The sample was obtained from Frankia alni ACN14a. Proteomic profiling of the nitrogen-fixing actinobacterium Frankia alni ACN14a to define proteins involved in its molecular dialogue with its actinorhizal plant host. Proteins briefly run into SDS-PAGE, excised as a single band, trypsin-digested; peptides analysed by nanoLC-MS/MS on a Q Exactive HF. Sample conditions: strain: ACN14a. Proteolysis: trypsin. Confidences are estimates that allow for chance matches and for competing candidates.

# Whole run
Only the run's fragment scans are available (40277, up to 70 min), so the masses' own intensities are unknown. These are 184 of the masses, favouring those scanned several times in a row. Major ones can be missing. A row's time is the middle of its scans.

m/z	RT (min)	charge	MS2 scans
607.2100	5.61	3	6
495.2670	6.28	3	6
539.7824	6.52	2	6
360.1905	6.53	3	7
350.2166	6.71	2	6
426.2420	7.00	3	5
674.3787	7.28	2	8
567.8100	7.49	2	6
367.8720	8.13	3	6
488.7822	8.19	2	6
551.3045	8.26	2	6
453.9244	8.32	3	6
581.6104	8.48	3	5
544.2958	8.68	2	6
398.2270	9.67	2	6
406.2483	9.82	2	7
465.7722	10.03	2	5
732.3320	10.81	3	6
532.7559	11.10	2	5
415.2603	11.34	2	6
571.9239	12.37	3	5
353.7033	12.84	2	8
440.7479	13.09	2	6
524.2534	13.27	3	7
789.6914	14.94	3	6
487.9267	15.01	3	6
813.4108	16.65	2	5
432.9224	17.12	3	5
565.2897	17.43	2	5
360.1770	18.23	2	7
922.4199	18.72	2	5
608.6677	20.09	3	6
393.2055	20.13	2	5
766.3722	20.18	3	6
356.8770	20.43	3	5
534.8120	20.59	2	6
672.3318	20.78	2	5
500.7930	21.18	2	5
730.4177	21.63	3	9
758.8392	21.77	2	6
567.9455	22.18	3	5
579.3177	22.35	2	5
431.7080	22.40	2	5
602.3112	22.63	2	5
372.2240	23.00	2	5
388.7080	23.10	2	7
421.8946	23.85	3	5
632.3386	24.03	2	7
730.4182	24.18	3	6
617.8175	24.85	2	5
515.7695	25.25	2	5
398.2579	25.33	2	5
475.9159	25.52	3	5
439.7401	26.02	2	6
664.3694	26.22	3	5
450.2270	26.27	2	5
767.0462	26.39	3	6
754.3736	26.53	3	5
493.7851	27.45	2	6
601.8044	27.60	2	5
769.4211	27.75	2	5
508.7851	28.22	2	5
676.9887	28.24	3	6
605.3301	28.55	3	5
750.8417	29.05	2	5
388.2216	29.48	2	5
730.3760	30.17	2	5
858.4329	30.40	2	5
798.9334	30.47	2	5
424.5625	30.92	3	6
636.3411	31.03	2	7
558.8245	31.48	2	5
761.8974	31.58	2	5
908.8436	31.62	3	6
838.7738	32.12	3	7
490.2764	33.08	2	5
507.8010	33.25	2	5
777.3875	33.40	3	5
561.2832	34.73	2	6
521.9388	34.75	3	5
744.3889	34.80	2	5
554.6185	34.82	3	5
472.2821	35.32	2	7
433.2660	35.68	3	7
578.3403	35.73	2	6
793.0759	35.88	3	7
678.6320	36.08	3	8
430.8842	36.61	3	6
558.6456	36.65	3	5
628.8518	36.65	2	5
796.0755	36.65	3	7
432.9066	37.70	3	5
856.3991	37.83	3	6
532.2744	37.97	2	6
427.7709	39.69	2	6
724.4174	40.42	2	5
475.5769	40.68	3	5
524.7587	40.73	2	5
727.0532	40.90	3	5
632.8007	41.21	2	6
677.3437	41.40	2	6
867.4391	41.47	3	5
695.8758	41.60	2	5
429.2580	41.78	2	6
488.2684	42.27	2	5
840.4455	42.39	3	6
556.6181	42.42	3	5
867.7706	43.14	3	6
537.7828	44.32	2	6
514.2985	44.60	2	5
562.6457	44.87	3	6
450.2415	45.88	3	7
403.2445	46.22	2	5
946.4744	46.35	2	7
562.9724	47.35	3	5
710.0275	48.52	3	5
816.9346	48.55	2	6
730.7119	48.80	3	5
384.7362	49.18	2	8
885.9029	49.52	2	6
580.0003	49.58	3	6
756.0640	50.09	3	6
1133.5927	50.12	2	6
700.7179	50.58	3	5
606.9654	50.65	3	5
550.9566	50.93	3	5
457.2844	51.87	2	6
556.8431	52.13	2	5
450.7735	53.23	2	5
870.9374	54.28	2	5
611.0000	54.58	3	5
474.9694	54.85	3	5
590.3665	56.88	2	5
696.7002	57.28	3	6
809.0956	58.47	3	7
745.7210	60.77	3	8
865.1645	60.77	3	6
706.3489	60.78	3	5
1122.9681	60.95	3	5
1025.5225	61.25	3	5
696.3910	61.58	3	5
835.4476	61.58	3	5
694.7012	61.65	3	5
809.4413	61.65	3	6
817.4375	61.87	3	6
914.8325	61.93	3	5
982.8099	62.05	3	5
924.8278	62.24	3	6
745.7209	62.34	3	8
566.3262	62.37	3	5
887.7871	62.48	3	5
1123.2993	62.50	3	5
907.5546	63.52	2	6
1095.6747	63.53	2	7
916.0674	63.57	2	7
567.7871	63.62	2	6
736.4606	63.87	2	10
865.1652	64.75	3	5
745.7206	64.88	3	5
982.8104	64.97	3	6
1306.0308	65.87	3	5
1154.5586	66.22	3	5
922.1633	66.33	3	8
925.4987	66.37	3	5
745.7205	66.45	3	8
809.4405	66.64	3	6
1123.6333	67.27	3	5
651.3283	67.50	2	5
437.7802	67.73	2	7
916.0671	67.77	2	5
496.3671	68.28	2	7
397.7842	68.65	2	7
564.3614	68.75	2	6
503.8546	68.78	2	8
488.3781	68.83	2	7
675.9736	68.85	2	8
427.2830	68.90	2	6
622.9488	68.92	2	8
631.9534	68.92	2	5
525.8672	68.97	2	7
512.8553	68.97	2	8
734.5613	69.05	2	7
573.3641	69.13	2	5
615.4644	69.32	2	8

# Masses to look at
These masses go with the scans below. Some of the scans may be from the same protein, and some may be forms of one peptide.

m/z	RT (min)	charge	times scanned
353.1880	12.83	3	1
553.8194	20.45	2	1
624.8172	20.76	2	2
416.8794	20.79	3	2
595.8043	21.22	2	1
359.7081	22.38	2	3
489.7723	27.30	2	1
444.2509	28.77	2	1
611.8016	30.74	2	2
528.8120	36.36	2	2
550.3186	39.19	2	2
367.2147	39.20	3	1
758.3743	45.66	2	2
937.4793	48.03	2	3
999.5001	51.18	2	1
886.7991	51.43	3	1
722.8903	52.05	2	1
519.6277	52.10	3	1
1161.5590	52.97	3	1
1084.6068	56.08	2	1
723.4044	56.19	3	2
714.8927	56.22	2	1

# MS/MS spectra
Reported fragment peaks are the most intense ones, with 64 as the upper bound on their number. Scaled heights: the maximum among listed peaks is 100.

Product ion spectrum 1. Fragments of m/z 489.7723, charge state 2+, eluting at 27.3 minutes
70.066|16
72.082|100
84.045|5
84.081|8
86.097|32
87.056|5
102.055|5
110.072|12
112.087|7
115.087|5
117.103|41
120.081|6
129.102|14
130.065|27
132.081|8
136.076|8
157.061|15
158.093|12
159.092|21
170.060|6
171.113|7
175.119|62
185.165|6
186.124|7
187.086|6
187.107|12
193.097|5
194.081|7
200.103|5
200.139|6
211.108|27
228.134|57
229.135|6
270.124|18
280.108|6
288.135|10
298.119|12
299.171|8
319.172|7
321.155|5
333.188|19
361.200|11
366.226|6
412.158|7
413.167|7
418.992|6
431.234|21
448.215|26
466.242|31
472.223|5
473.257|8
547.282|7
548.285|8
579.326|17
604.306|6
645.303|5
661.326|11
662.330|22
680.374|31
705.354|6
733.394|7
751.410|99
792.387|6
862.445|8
Likeliest peptide: VQATLGAYR (confidence 0.99)
From: ABC transporter, substrate-binding protein (FRAAL1556, Q0RQG3)
What each peak is: y1 = 175.119, y4 = 466.242, y5 = 579.326, y6 = 680.374, y7 = 751.410, b2 = 228.134, b3 = 299.171, y1-17 = 158.093, y2-17 = 321.155, y7-18 = 733.394, y8-17 = 862.445, y8-18^2 = 431.234, b2-17 = 211.108, a2 = 200.139, internal LG = 171.113, internal QA = 200.103, imm. V = 72.082, imm. Q-17 = 84.045, imm. L/I = 86.097, imm. R-17 = 112.087, imm. Y = 136.076
Likely also present: EWNVDSAR [z=2] - y3 = 333.188, y4 = 448.215, y5 = 547.282, y6 = 661.326

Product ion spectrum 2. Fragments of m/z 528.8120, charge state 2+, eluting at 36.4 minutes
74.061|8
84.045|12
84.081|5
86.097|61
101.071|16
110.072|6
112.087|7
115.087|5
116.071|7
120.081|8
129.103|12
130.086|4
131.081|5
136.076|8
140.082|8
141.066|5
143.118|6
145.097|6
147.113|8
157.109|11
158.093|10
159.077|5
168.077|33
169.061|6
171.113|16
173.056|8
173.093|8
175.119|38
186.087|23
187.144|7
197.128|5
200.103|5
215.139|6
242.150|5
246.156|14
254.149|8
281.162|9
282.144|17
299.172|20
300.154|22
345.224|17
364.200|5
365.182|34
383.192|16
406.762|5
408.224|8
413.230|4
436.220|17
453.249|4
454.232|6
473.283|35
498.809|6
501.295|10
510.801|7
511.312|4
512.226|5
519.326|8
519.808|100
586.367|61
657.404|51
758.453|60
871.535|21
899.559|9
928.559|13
Likeliest peptide: QGLTALQVAR (confidence 0.99)
From: Serine-Carboxyl Peptidase (FRAAL0791, Q0RSK2)
What each peak is: y1 = 175.119, y2 = 246.156, y3 = 345.224, y4 = 473.283, y5 = 586.367, y6 = 657.404, y7 = 758.453, y8 = 871.535, y9 = 928.559, b2 = 186.087, b3 = 299.172, y1-18 = 157.109, b2-18 = 168.077, b2-17 = 169.061, b3-18 = 281.162, b3-17 = 282.144, b4-17 = 383.192, b5-18 = 453.249, b5-17 = 454.232, a1 = 101.071, a2 = 158.093, parent-18^2 = 519.808, internal GL-28 = 143.118, internal TA-28 = 145.097, internal GL = 171.113, internal TA = 173.093, internal LT-28 = 187.144, internal LT-18 = 197.128, internal LT = 215.139, internal LQ = 242.150, imm. T = 74.061, imm. Q-17 = 84.045, imm. L/I = 86.097, imm. R-17 = 112.087

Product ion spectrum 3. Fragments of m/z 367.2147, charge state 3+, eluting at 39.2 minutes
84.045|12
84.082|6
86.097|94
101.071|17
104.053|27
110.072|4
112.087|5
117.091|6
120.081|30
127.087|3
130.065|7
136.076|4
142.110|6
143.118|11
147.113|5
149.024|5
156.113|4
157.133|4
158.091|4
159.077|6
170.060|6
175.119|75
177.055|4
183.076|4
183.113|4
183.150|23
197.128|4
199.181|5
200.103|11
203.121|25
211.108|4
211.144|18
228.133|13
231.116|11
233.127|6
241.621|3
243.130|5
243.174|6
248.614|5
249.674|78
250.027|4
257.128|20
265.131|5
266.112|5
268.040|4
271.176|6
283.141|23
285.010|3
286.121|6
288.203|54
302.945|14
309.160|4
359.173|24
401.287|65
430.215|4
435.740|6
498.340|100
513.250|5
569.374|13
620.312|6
Likeliest peptide: MVQATAPLLR (confidence 0.99)
From: ABC transporter, substrate-binding protein (FRAAL1556, Q0RQG3)
What each peak is: y1 = 175.119, y2 = 288.203, y3 = 401.287, y4 = 498.340, y4^2 = 249.674, y5 = 569.374, b2 = 231.116, b3 = 359.173, b4 = 430.215, y1-17 = 158.091, y2-17 = 271.176, b5-18 = 513.250, a2 = 203.121, internal PL-28 = 183.150, internal QA = 200.103, internal PL = 211.144, internal VQ = 228.133, imm. Q-17 = 84.045, imm. L/I = 86.097, imm. Q = 101.071, imm. M = 104.053, imm. R-17 = 112.087

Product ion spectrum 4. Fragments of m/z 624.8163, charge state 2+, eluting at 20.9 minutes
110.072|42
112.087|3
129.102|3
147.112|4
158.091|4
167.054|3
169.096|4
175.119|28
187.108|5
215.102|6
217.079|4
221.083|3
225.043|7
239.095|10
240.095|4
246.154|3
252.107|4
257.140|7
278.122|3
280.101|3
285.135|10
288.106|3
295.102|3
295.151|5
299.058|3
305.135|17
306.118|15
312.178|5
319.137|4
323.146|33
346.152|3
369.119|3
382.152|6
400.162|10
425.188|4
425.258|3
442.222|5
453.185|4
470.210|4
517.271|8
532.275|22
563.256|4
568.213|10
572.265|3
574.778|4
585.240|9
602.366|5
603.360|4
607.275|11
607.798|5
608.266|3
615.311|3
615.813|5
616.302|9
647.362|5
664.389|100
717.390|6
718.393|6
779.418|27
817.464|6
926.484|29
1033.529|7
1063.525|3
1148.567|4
Likeliest peptide: ANHFDPAAIHR (confidence 0.99)
From: ABC transporter, substrate-binding protein (FRAAL1556, Q0RQG3)
What each peak is: y1 = 175.119, y2 = 312.178, y3 = 425.258, y6 = 664.389, y7 = 779.418, y8 = 926.484, y9^2 = 532.275, b3 = 323.146, b4 = 470.210, b5 = 585.240, y6-17 = 647.362, b3-18 = 305.135, b3-17 = 306.118, b4-17 = 453.185, b5-17 = 568.213, a2 = 158.091, a3 = 295.151, a4 = 442.222, parent-18^2 = 615.813, parent-17^2 = 616.302, internal PA = 169.096, internal NH = 252.107, internal HF-28 = 257.140, internal HF = 285.135, internal HFD = 400.162, imm. H = 110.072, imm. R-17 = 112.087

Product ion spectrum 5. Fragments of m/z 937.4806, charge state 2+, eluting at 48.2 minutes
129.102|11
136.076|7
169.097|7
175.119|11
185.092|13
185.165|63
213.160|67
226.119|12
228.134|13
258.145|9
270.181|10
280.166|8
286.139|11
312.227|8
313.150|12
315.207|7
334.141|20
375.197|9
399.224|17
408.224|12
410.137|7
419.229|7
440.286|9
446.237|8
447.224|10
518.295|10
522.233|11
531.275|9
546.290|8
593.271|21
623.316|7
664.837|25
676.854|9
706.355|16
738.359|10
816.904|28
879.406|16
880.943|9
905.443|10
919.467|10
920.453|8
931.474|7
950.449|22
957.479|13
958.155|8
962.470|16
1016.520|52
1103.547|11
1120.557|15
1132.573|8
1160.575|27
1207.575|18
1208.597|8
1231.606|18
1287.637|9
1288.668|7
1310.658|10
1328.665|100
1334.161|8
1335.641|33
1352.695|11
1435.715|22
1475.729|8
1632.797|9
Likeliest peptide: LVADFPAGSPNVIAC(cam)GGTK (confidence 0.99)
From: Serine-Carboxyl Peptidase (FRAAL0791, Q0RSK2)
What each peak is: y5 = 522.233, y6 = 593.271, y7 = 706.355, y9 = 919.467, y10 = 1016.520, y11 = 1103.547, y12 = 1160.575, y13 = 1231.606, y14 = 1328.665, y14^2 = 664.837, y15 = 1475.729, y15^2 = 738.359, y18^2 = 880.943, b2 = 213.160, b4 = 399.224, b5 = 546.290, y1-18 = 129.102, y14-18 = 1310.658, a2 = 185.165, a5 = 518.295, internal PA = 169.097, internal SP = 185.092, internal PAG = 226.119, internal VAD = 286.139, internal PAGS = 313.150, internal ADF = 334.141
Likely also present: AGIPSIGASGIAGDGSDLTSK [z=2] - y9 = 879.406, y10 = 950.449, y13 = 1207.575, y15 = 1335.641, y18 = 1632.797

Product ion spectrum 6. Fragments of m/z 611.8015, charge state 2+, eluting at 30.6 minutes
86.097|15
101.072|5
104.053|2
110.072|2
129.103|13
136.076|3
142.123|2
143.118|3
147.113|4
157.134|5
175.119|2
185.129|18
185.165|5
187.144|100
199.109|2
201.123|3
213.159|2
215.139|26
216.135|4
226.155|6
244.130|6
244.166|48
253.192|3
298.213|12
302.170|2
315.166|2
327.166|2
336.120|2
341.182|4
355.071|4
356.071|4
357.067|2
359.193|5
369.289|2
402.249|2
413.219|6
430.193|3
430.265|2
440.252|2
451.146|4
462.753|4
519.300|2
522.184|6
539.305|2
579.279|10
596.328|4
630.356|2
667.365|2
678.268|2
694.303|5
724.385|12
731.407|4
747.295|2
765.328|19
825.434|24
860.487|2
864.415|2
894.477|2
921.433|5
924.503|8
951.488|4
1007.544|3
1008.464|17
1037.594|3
Likeliest peptide: TLSGVADGYDPK (confidence 0.99)
From: ABC transporter, substrate-binding protein (FRAAL1556, Q0RQG3)
What each peak is: y1 = 147.113, y2 = 244.166, y5 = 579.279, y6 = 694.303, y9 = 921.433, y10 = 1008.464, b2 = 215.139, b3 = 302.170, b4 = 359.193, b9 = 864.415, y1-18 = 129.103, y2-18 = 226.155, b4-18 = 341.182, b5-18 = 440.252, a2 = 187.144, internal LS = 201.123, internal SGV = 244.130, internal SGVA = 315.166, internal DGY = 336.120, internal DGYD = 451.146, imm. L/I = 86.097, imm. Y = 136.076

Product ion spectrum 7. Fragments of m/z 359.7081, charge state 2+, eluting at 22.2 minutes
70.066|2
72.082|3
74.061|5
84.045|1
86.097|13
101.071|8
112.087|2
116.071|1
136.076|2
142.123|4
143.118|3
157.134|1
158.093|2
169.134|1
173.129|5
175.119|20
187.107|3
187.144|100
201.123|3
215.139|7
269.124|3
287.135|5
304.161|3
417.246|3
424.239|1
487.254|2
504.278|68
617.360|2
Likeliest peptide: TASAAVAK (confidence 0.50)
From: Uncharacterized protein (FRAAL3057, Q0RLA4), if the peptide is right
What each peak is: y7 = 617.360, y2-17 = 201.123, a1 = 74.061, imm. V = 72.082

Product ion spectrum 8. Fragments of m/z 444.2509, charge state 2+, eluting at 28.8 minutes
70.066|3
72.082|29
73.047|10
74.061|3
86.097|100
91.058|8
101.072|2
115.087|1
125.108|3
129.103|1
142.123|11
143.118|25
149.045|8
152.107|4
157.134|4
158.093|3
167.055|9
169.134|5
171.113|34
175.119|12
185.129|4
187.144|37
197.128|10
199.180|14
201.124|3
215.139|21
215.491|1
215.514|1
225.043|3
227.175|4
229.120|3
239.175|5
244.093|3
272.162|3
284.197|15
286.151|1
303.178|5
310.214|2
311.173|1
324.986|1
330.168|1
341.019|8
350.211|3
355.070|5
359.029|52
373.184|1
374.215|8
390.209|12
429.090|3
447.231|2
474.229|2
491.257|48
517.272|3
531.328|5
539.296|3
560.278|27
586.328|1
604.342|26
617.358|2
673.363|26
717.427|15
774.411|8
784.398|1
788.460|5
Likeliest peptide: LTLDAAGAR (confidence 0.99)
From: Serine-Carboxyl Peptidase (FRAAL0791, Q0RSK2)
What each peak is: y1 = 175.119, y3 = 303.178, y4 = 374.215, y6 = 560.278, y7 = 673.363, y8 = 774.411, b2 = 215.139, y1-17 = 158.093, y3-17 = 286.151, b2-18 = 197.128, b3-18 = 310.214, a2 = 187.144, internal TLD = 330.168, imm. T = 74.061, imm. L/I = 86.097
Likely also present: VALITGGTR [z=2] - b2 = 171.113, b3 = 284.197, y4 = 390.209, y5 = 491.257, y6 = 604.342, y7 = 717.427, y8 = 788.460

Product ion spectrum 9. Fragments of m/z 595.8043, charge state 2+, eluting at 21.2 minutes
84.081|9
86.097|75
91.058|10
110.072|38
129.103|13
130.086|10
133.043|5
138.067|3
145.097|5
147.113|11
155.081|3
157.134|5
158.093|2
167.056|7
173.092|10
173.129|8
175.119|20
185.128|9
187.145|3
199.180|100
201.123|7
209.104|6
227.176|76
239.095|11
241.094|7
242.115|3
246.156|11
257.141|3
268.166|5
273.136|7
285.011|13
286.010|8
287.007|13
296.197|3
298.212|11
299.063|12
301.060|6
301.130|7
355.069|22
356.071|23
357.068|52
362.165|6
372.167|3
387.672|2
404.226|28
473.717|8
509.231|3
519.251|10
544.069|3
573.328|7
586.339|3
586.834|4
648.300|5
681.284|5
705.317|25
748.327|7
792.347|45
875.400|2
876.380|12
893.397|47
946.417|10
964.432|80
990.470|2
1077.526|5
Likeliest peptide: LLATSGEDGTAR (confidence 0.99)
From: non-specific serine/threonine protein kinase (FRAAL4598, Q0RGZ5)
What each peak is: y1 = 175.119, y2 = 246.156, y4 = 404.226, y5 = 519.251, y6 = 648.300, y7 = 705.317, y8 = 792.347, y9 = 893.397, y10 = 964.432, y11 = 1077.526, b2 = 227.176, b3 = 298.212, y1-17 = 158.093, y8-18^2 = 387.672, y10-18 = 946.417, y10-18^2 = 473.717, a2 = 199.180, internal AT-28 = 145.097, internal AT-18 = 155.081, internal LA-28 = 157.134, internal AT = 173.092, internal LA = 185.128, imm. L/I = 86.097

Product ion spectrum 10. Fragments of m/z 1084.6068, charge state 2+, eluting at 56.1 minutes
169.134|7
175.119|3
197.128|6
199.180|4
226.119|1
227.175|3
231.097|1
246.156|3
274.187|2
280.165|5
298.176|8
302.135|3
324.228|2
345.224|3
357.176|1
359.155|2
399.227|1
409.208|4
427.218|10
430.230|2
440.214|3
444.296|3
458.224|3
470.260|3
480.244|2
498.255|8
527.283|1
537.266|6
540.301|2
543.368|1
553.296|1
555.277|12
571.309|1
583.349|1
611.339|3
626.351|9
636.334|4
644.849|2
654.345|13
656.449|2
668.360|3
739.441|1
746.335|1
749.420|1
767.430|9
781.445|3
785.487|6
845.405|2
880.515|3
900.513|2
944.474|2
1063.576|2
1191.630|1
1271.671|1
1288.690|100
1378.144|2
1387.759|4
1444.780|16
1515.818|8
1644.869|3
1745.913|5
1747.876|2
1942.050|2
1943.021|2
Likeliest peptide: IIPVTEAGVPQYDELVVVAR (confidence 0.99)
From: ABC transporter, substrate-binding protein (FRAAL1556, Q0RQG3)
What each peak is: y1 = 175.119, y2 = 246.156, y3 = 345.224, y4 = 444.296, y6 = 656.449, y7 = 785.487, y8 = 900.513, y9 = 1063.576, y10 = 1191.630, y11 = 1288.690, y11^2 = 644.849, y12 = 1387.759, y13 = 1444.780, y14 = 1515.818, y15 = 1644.869, y16 = 1745.913, b2 = 227.175, b3 = 324.228, b8 = 781.445, b9 = 880.515, y11-17 = 1271.671, y11-17^2 = 636.334, a2 = 199.180, internal PV-28 = 169.134, internal PV = 197.128, internal PQ = 226.119, internal TE = 231.097, internal PVT-18 = 280.165, internal PVT = 298.176, internal TEA = 302.135, internal EAGV = 357.176, internal TEAG = 359.155, internal PVTE = 427.218, internal PVTEA = 498.255, internal PVTEAG = 555.277, internal PQYDEL = 746.335

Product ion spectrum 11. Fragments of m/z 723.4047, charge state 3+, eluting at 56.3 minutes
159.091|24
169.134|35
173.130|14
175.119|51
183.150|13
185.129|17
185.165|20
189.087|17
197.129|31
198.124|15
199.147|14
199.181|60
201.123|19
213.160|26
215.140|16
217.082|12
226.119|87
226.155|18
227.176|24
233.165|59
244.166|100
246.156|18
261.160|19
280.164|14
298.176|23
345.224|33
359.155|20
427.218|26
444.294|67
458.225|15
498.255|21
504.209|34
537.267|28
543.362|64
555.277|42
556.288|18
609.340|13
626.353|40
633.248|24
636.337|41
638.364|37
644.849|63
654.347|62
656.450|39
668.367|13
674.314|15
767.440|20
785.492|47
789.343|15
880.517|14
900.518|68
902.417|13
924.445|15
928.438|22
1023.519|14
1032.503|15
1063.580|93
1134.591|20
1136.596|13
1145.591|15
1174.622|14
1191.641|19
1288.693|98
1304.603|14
Same neutral mass as scan 10, in a different charge state and at about the same time. Recurring here: scan 10's y4, y6, y7, y8, y9, y10, y11 and y11^2.
Likeliest peptide: IIPVTEAGVPQYDELVVVAR (confidence 0.99)
From: ABC transporter, substrate-binding protein (FRAAL1556, Q0RQG3)
What each peak is: y1 = 175.119, y2 = 246.156, y3 = 345.224, y4 = 444.294, y5 = 543.362, y6 = 656.450, y7 = 785.492, y8 = 900.518, y9 = 1063.580, y10 = 1191.641, y11 = 1288.693, y11^2 = 644.849, b2 = 227.176, b9 = 880.517, y10-17 = 1174.622, y11-17^2 = 636.337, a2 = 199.181, internal PV-28 = 169.134, internal VT-28 = 173.130, internal LV-28 = 185.165, internal PV = 197.129, internal PQ-28 = 198.124, internal VT = 201.123, internal LV = 213.160, internal PQ = 226.119, internal PVT-18 = 280.164, internal PVT = 298.176, internal TEAG = 359.155, internal PVTE = 427.218, internal PVTEA = 498.255, internal PQYD = 504.209, internal PVTEAG = 555.277

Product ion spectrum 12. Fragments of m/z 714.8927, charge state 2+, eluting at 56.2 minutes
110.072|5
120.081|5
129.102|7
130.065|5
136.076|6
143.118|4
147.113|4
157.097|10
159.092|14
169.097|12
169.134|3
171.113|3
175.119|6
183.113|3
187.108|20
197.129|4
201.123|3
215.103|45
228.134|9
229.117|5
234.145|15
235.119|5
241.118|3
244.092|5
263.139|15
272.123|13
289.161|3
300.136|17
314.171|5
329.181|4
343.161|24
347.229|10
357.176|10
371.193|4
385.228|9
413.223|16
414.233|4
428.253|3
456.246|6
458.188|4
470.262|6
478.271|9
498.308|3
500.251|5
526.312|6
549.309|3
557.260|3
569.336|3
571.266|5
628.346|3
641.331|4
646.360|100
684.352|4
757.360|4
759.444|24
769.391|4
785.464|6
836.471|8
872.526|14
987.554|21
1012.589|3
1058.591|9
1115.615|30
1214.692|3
Likeliest peptide: VDVGADLLPAMISK (confidence 0.99)
From: ABC transporter, substrate-binding protein (FRAAL1556, Q0RQG3)
What each peak is: y1 = 147.113, y2 = 234.145, y3 = 347.229, y4 = 478.271, y5 = 549.309, y6 = 646.360, y7 = 759.444, y8 = 872.526, y9 = 987.554, y10 = 1058.591, y11 = 1115.615, y12 = 1214.692, b2 = 215.103, b3 = 314.171, b4 = 371.193, b6 = 557.260, y1-18 = 129.102, y6-18 = 628.346, y8-17^2 = 428.253, a2 = 187.108, internal VG = 157.097, internal PA = 169.097, internal IS-18 = 183.113, internal IS = 201.123, internal VGA = 228.134, internal DL = 229.117, internal GAD = 244.092, internal DVG = 272.123, internal PAM = 300.136, internal DVGA = 343.161, internal GADL = 357.176, internal LPAM = 413.223, internal PAMIS = 500.251

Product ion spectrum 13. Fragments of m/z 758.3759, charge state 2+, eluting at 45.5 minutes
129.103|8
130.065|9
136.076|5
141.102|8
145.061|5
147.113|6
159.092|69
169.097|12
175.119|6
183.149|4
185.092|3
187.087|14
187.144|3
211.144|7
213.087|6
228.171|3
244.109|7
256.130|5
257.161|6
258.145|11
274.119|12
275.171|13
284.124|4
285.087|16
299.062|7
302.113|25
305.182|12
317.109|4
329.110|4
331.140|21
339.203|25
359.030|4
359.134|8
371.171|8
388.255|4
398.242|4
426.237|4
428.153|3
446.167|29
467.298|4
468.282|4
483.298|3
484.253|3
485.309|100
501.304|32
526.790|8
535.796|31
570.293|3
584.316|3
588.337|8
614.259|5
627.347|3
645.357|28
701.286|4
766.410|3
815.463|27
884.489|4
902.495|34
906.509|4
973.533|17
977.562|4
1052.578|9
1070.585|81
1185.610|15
Likeliest peptide: SGWDPASGLGSPVGTK (confidence 0.99)
From: Serine-Carboxyl Peptidase (FRAAL0791, Q0RSK2)
What each peak is: y1 = 147.113, y3 = 305.182, y5 = 501.304, y6 = 588.337, y7 = 645.357, y9 = 815.463, y10 = 902.495, y11 = 973.533, y12 = 1070.585, y12^2 = 535.796, y13 = 1185.610, b2 = 145.061, b3 = 331.140, b4 = 446.167, b6 = 614.259, b7 = 701.286, y1-18 = 129.103, y5-18 = 483.298, y7-18 = 627.347, y10-18 = 884.489, y12-18 = 1052.578, y12-18^2 = 526.790, b4-18 = 428.153, internal PA-28 = 141.102, internal PA = 169.097, internal SP = 185.092, internal DP = 213.087, internal GW = 244.109, internal PAS = 256.130, internal SGL = 258.145, internal WD-28 = 274.119, internal DPA = 284.124, internal WD = 302.113, internal GWD = 359.134, internal PASGL = 426.237, imm. W = 159.092

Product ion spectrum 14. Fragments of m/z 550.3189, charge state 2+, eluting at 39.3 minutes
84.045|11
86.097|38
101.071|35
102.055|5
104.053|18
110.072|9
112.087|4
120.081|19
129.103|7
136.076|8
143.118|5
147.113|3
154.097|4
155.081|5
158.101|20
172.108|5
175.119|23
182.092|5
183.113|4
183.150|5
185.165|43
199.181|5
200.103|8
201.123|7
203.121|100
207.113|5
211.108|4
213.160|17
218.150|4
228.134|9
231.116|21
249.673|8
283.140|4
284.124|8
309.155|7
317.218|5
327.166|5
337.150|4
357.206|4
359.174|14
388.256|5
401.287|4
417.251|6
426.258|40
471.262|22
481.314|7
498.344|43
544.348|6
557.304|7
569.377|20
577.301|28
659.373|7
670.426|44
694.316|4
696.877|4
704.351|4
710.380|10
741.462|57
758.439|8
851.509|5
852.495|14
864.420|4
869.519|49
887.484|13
Same neutral mass as scan 3, at another charge and at about the same time. The peaks in common include scan 3's b2, b3, y1, y3, y4 and y5.
Likeliest peptide: MVQATAPLLR (confidence 0.99)
From: ABC transporter, substrate-binding protein (FRAAL1556, Q0RQG3)
What each peak is: y1 = 175.119, y3 = 401.287, y4 = 498.344, y5 = 569.377, y6 = 670.426, y7 = 741.462, y8 = 869.519, b2 = 231.116, b3 = 359.174, y4-17 = 481.314, y8-18 = 851.509, y8-17 = 852.495, y8-18^2 = 426.258, a2 = 203.121, internal QA-28 = 172.108, internal QA = 200.103, internal VQ = 228.134, imm. Q-17 = 84.045, imm. L/I = 86.097, imm. Q = 101.071, imm. M = 104.053, imm. R-17 = 112.087

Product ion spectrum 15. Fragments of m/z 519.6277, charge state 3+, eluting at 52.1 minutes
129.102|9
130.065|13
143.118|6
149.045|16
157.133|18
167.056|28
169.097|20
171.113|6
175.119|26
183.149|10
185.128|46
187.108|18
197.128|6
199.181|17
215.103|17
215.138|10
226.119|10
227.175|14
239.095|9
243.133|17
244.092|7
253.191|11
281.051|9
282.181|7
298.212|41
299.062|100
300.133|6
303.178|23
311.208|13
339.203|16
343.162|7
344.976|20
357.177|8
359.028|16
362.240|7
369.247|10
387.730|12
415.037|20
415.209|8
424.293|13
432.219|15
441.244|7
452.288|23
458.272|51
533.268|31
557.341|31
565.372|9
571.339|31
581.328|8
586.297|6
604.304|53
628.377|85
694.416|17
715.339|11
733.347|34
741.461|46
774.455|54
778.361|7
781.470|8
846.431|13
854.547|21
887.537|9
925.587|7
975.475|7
Against scan 12, the neutral mass is about 128.09 Da heavier. The peaks in common include that scan's b2. Moved by the same mass: that scan's y2 to 362.240 (y3 here), y6 to 774.455 (y7 here), y7 to 887.537 (y8 here).
Likeliest peptide: VDVGADLLPAMISKK (confidence 0.90)
From: ABC transporter, substrate-binding protein (FRAAL1556, Q0RQG3)
What each peak is: y3 = 362.240, y6^2 = 339.203, y7 = 774.455, y7^2 = 387.730, y8 = 887.537, b2 = 215.103, y1-18 = 129.102, a2 = 187.108

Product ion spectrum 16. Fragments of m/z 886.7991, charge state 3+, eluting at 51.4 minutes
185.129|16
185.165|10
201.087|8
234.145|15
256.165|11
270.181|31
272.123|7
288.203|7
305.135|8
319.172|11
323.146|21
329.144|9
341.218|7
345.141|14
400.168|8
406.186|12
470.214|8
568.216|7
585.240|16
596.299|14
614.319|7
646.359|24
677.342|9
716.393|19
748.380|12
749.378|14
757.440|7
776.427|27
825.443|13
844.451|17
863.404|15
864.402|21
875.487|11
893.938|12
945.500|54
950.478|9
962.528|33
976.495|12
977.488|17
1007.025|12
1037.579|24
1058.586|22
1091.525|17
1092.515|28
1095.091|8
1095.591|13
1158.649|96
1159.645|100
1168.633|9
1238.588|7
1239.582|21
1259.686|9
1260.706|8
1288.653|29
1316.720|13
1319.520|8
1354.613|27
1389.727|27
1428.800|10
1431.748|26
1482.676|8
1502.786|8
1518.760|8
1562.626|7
Compared with scan 12, the neutral mass is about 1229.60 Da heavier. Recurring here: scan 12's y2, y6 and y10.
Likeliest peptide: ANHFDPAAIHRVDVGADLLPAMISK (confidence 0.90)
From: ABC transporter, substrate-binding protein (FRAAL1556, Q0RQG3)
What each peak is: y2 = 234.145, y6 = 646.359, y10 = 1058.586, y20^2 = 1037.579, y21^2 = 1095.091, y22^2 = 1168.633, b3 = 323.146, b4 = 470.214, b5 = 585.240, b17^2 = 893.938, b18^2 = 950.478, b19^2 = 1007.025, b3-18 = 305.135, b5-17 = 568.216, y21^2 isotope = 1095.591
Likely also present: GVLADGTPVSVSGTLVGSR [z=2] - b3 = 270.181, y3 = 319.172, b4 = 341.218, b7 = 614.319, y8 = 776.427, y10 = 962.528, y12 = 1158.649, y14 = 1316.720, y15 = 1431.748, y16 = 1502.786

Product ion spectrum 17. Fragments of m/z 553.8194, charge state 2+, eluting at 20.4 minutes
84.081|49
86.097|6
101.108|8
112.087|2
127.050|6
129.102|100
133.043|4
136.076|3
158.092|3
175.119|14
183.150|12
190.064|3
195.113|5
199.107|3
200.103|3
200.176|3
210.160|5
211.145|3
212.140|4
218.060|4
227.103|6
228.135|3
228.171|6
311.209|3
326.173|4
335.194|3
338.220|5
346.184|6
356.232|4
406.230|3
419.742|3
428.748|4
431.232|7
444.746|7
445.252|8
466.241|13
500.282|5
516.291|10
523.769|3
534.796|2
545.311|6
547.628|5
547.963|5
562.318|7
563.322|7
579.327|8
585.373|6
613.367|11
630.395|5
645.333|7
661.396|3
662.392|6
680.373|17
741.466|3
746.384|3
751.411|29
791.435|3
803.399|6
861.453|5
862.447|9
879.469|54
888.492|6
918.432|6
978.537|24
Compared with scan 1, the neutral mass is about 128.09 Da heavier. Recurring here: that scan's y1, y4, y5, y6 and y7. Moved by the same mass: that scan's b2 to 356.232 (b3 here).
Likeliest peptide: KVQATLGAYR (confidence 0.99)
From: ABC transporter, substrate-binding protein (FRAAL1556, Q0RQG3)
What each peak is: y1 = 175.119, y4 = 466.241, y5 = 579.327, y6 = 680.373, y7 = 751.411, y8 = 879.469, y9 = 978.537, b2 = 228.171, b3 = 356.232, y1-17 = 158.092, y8-18 = 861.453, y8-17 = 862.447, y8-18^2 = 431.232, b2-18 = 210.160, b2-17 = 211.145, b3-18 = 338.220, a1 = 101.108, a2 = 200.176, parent-17^2 = 545.311, imm. K-17 = 84.081, imm. L/I = 86.097, imm. R-17 = 112.087, imm. Y = 136.076
Likely also present: RIETLKDGTEAVGNR [z=3] - y3 = 346.184, y4 = 445.252, b4 = 500.282, y5 = 516.291, b5 = 613.367, y6 = 645.333, b6 = 741.466, y7 = 746.384, y8 = 803.399, y9 = 918.432

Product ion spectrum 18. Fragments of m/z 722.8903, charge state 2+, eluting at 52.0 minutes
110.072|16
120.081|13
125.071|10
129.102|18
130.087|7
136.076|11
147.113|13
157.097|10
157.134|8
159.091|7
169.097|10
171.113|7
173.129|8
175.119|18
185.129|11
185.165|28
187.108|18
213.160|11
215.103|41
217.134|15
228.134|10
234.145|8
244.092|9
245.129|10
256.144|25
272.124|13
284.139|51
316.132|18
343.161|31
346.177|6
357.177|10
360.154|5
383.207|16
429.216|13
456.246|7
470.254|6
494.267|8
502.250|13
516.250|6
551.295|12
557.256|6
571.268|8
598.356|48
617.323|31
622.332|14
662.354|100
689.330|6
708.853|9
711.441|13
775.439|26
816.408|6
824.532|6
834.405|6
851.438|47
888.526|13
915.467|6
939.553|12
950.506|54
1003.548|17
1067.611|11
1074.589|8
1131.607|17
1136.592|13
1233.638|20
Compared with scan 12, the neutral mass is about 16.00 Da heavier. The peaks in common include that scan's b2, b6, y1 and y2. Shifted by that mass: that scan's y4 to 494.267, y6 to 662.354, y7 to 775.439, y8 to 888.526, y9 to 1003.548.
Likeliest peptide: VDVGADLLPAM(ox)ISK (confidence 0.99)
From: ABC transporter, substrate-binding protein (FRAAL1556, Q0RQG3)
What each peak is: y1 = 147.113, y2 = 234.145, y4 = 494.267, y6 = 662.354, y7 = 775.439, y8 = 888.526, y9 = 1003.548, y10 = 1074.589, y11 = 1131.607, b2 = 215.103, b6 = 557.256, y1-18 = 129.102, y1-17 = 130.087, y6-64 = 598.356, y7-64 = 711.441, y9-64 = 939.553, y11-64 = 1067.611, a2 = 187.108, internal VGA = 228.134, internal GAD = 244.092, internal DVG = 272.124, internal PAM(ox) = 316.132, internal DVGA = 343.161, internal GADL = 357.177, internal LPAM(ox) = 429.216, internal PAM(ox)IS = 516.250
Likely also present: VLPWVQTAGGVYR [z=2] - y1 = 175.119, b2 = 213.160, y5 = 551.295, y6 = 622.332, y8 = 851.438, y9 = 950.506, y10 = 1136.592, y11 = 1233.638

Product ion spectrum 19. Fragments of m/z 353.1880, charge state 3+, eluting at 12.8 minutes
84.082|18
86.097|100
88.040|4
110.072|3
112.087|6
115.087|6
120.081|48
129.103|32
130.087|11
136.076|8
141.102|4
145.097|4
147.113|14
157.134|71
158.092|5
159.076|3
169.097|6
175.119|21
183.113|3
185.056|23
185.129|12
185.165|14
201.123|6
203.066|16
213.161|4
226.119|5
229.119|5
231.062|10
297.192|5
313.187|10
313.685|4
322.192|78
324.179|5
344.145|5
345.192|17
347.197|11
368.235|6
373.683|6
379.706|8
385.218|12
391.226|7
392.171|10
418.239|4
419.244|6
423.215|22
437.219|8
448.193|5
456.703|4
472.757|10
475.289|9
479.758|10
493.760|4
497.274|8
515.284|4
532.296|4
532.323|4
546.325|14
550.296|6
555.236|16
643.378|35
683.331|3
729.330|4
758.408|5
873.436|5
Likeliest peptide: ALDDPAKAEK (confidence 0.99)
From: ABC transporter, substrate-binding protein (FRAAL1556, Q0RQG3)
What each peak is: y1 = 147.113, y3 = 347.197, y4 = 475.289, y5 = 546.325, y6 = 643.378, y6^2 = 322.192, y7 = 758.408, y7^2 = 379.706, y8 = 873.436, y8^2 = 437.219, y9^2 = 493.760, b2 = 185.129, y1-18 = 129.103, y1-17 = 130.087, y6-18^2 = 313.187, a2 = 157.134, internal PA-28 = 141.102, internal PA = 169.097, internal LD-28 = 201.123, internal DD-28 = 203.066, internal LD = 229.119, internal DD = 231.062, internal PAK = 297.192, internal LDD = 344.145, internal PAKAE = 497.274, imm. K-17 = 84.082, imm. L/I = 86.097, imm. D = 88.040

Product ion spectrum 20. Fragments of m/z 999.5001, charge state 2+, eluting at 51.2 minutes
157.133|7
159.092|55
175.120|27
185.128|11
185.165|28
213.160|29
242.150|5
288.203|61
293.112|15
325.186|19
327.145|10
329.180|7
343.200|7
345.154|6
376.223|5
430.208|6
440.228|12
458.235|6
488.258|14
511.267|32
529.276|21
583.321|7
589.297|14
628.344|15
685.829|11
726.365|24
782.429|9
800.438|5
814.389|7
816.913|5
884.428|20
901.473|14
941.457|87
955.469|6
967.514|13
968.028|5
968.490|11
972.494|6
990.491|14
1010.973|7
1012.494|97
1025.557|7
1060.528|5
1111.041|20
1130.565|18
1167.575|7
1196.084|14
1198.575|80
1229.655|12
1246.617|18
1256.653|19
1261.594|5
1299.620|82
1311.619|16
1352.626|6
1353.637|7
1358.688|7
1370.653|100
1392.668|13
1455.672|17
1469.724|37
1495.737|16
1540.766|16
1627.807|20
Likeliest peptide: ALWSAVATWAGGTHTGANAR (confidence 0.99)
From: Serine-Carboxyl Peptidase (FRAAL0791, Q0RSK2)
What each peak is: y1 = 175.120, y5 = 488.258, y6 = 589.297, y7 = 726.365, y9 = 884.428, y10 = 941.457, y11 = 1012.494, y12 = 1198.575, y13 = 1299.620, y14 = 1370.653, y14^2 = 685.829, y15 = 1469.724, y16 = 1540.766, y17 = 1627.807, y17^2 = 814.389, b2 = 185.128, b4 = 458.235, b5 = 529.276, b6 = 628.344, b8 = 800.438, y14-18 = 1352.626, y14-17 = 1353.637, y19-17^2 = 955.469, b4-18 = 440.228, b5-18 = 511.267, b8-18 = 782.429, b9-18 = 968.490, a2 = 157.133, parent-18^2 = 990.491, internal AVA = 242.150, internal WSA-18 = 327.145, internal SAVA = 329.180, internal AVAT = 343.200, internal WSA = 345.154, internal ATWA = 430.208, imm. W = 159.092

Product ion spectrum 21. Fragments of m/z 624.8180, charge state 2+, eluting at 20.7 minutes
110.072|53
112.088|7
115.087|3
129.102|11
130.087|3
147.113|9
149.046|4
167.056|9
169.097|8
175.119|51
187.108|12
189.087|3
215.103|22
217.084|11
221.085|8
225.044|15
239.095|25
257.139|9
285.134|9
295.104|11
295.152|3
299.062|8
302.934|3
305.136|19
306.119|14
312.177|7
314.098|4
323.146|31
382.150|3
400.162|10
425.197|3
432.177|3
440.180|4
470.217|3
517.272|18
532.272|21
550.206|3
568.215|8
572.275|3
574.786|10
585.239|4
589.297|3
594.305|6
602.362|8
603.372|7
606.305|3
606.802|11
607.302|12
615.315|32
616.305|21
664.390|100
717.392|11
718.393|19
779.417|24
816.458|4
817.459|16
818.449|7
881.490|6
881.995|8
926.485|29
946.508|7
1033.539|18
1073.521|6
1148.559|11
The same precursor as scan 4 and at about the same time. Recurring here: that scan's b4, b5, y1, y2, y6, y7, y8 and y9^2.
Likeliest peptide: ANHFDPAAIHR (confidence 0.99)
From: ABC transporter, substrate-binding protein (FRAAL1556, Q0RQG3)
What each peak is: y1 = 175.119, y2 = 312.177, y6 = 664.390, y7 = 779.417, y8 = 926.485, y9^2 = 532.272, y10^2 = 589.297, b3 = 323.146, b4 = 470.217, b5 = 585.239, b3-18 = 305.136, b3-17 = 306.119, b5-17 = 568.215, a3 = 295.152, parent-17^2 = 616.305, internal PA = 169.097, internal HF-28 = 257.139, internal HF = 285.134, internal HFD = 400.162, imm. H = 110.072, imm. R-17 = 112.088

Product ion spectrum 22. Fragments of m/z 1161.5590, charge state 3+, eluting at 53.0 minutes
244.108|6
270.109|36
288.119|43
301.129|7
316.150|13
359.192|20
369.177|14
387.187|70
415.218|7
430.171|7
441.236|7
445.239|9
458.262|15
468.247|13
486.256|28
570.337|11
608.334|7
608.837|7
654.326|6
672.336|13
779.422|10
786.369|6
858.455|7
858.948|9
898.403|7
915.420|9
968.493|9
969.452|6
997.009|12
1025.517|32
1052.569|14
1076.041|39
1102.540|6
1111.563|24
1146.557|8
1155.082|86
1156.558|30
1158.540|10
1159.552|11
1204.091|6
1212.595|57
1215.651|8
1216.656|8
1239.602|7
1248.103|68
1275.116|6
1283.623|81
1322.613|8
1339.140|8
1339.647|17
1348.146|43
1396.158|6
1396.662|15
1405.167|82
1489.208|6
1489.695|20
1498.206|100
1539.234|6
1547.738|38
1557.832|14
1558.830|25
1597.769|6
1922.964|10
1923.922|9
Likeliest peptide: ASEVVWNEAADSATGGGYSATFTRPAWQPAAVGR at M+2 (confidence 0.99)
From: Serine-Carboxyl Peptidase (FRAAL0791, Q0RSK2)
What each peak is: y6 = 570.337, y10 = 1052.569, y14 = 1557.832, y14^2 = 779.422, y16^2 = 858.455, y18^2 = 968.493, y19^2 = 997.009, y20^2 = 1025.517, y21^2 = 1076.041, y22^2 = 1111.563, y23^2 = 1155.082, y24^2 = 1212.595, y25^2 = 1248.103, y26^2 = 1283.623, y27^2 = 1348.146, y28^2 = 1405.167, y29^2 = 1498.206, y30^2 = 1547.738, b3 = 288.119, b4 = 387.187, b5 = 486.256, b6 = 672.336, b7 = 786.369, b8 = 915.420, y22-18^2 = 1102.540, y23-17^2 = 1146.557, y24-17^2 = 1204.091, y25-17^2 = 1239.602, y26-17^2 = 1275.116, y27-18^2 = 1339.140, y27-17^2 = 1339.647, y28-18^2 = 1396.158, y28-17^2 = 1396.662, y29-18^2 = 1489.208, y29-17^2 = 1489.695, y30-17^2 = 1539.234, b3-18 = 270.109, b4-18 = 369.177, b5-18 = 468.247, b6-18 = 654.326, b8-17 = 898.403, a4 = 359.192, a5 = 458.262, internal WN = 301.129, internal SEV = 316.150, internal SEVV = 415.218, internal WNE = 430.171, y14 isotope = 1558.830

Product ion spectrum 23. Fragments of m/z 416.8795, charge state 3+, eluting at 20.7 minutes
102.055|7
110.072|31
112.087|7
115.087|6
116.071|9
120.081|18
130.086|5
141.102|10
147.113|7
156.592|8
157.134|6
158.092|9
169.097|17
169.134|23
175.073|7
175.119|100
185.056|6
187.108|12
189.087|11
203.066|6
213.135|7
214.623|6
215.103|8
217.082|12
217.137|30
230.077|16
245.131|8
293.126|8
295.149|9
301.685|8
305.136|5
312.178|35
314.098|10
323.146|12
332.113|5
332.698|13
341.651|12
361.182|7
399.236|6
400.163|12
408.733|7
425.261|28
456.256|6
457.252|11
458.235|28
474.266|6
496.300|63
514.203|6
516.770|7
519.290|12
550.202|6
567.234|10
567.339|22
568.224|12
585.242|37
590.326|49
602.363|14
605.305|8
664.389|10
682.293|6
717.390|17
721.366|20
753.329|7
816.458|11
The same neutral mass as scan 4, at another charge and at about the same time. Shared peaks include scan 4's b3, b5, y1, y2, y3 and y6.
Likeliest peptide: ANHFDPAAIHR (confidence 0.99)
From: ABC transporter, substrate-binding protein (FRAAL1556, Q0RQG3)
What each peak is: y1 = 175.119, y2 = 312.178, y2^2 = 156.592, y3 = 425.261, y3^2 = 213.135, y4 = 496.300, y5 = 567.339, y6 = 664.389, y6^2 = 332.698, b3 = 323.146, b5 = 585.242, b5^2 = 293.126, b6 = 682.293, b6^2 = 341.651, b7 = 753.329, b3-18 = 305.136, b5-18 = 567.234, a2 = 158.092, a3 = 295.149, internal PA-28 = 141.102, internal PA = 169.097, internal HFD = 400.163, internal NHFD = 514.203, imm. H = 110.072, imm. R-17 = 112.087, imm. F = 120.081

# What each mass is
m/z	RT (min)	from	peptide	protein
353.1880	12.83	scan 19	ALDDPAKAEK	ABC transporter, substrate-binding protein (Q0RQG3)
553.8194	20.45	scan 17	KVQATLGAYR	ABC transporter, substrate-binding protein (Q0RQG3)
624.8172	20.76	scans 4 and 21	ANHFDPAAIHR	ABC transporter, substrate-binding protein (Q0RQG3)
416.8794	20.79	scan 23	ANHFDPAAIHR	ABC transporter, substrate-binding protein (Q0RQG3)
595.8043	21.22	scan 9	LLATSGEDGTAR	non-specific serine/threonine protein kinase (Q0RGZ5)
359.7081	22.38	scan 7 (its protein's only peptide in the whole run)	TASAAVAK (uncertain)	Uncharacterized protein (Q0RLA4), if the peptide is right (rests on one peptide)
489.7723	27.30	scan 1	VQATLGAYR	ABC transporter, substrate-binding protein (Q0RQG3)
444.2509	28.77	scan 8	LTLDAAGAR	Serine-Carboxyl Peptidase (Q0RSK2)
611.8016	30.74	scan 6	TLSGVADGYDPK	ABC transporter, substrate-binding protein (Q0RQG3)
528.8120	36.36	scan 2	QGLTALQVAR	Serine-Carboxyl Peptidase (Q0RSK2)
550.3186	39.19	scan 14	MVQATAPLLR	ABC transporter, substrate-binding protein (Q0RQG3)
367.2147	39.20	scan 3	MVQATAPLLR	ABC transporter, substrate-binding protein (Q0RQG3)
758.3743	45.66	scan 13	SGWDPASGLGSPVGTK	Serine-Carboxyl Peptidase (Q0RSK2)
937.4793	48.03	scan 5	LVADFPAGSPNVIAC(cam)GGTK	Serine-Carboxyl Peptidase (Q0RSK2)
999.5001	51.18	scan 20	ALWSAVATWAGGTHTGANAR	Serine-Carboxyl Peptidase (Q0RSK2)
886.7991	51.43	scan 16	ANHFDPAAIHRVDVGADLLPAMISK	ABC transporter, substrate-binding protein (Q0RQG3)
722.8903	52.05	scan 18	VDVGADLLPAM(ox)ISK	ABC transporter, substrate-binding protein (Q0RQG3)
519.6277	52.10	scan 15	VDVGADLLPAMISKK	ABC transporter, substrate-binding protein (Q0RQG3)
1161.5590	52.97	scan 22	ASEVVWNEAADSATGGGYSATFTRPAWQPAAVGR at M+2	Serine-Carboxyl Peptidase (Q0RSK2)
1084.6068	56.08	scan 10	IIPVTEAGVPQYDELVVVAR	ABC transporter, substrate-binding protein (Q0RQG3)
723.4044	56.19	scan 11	IIPVTEAGVPQYDELVVVAR	ABC transporter, substrate-binding protein (Q0RQG3)
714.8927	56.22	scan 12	VDVGADLLPAMISK	ABC transporter, substrate-binding protein (Q0RQG3)

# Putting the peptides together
- Scans 1, 3, 4, 6, 10, 11, 12, 14, 15, 16, 17, 18, 19, 21 and 23: 10 peptides of ABC transporter, substrate-binding protein (FRAAL1556, Q0RQG3). These scans cover residues 151-185, 201-220, 248-269 and 274-283 of its 327 residues.
- Scans 2, 5, 8, 13, 20 and 22: 6 peptides of Serine-Carboxyl Peptidase (FRAAL0791, Q0RSK2). These scans cover residues 138-147, 306-367, 449-464 and 510-529 of its 544 residues.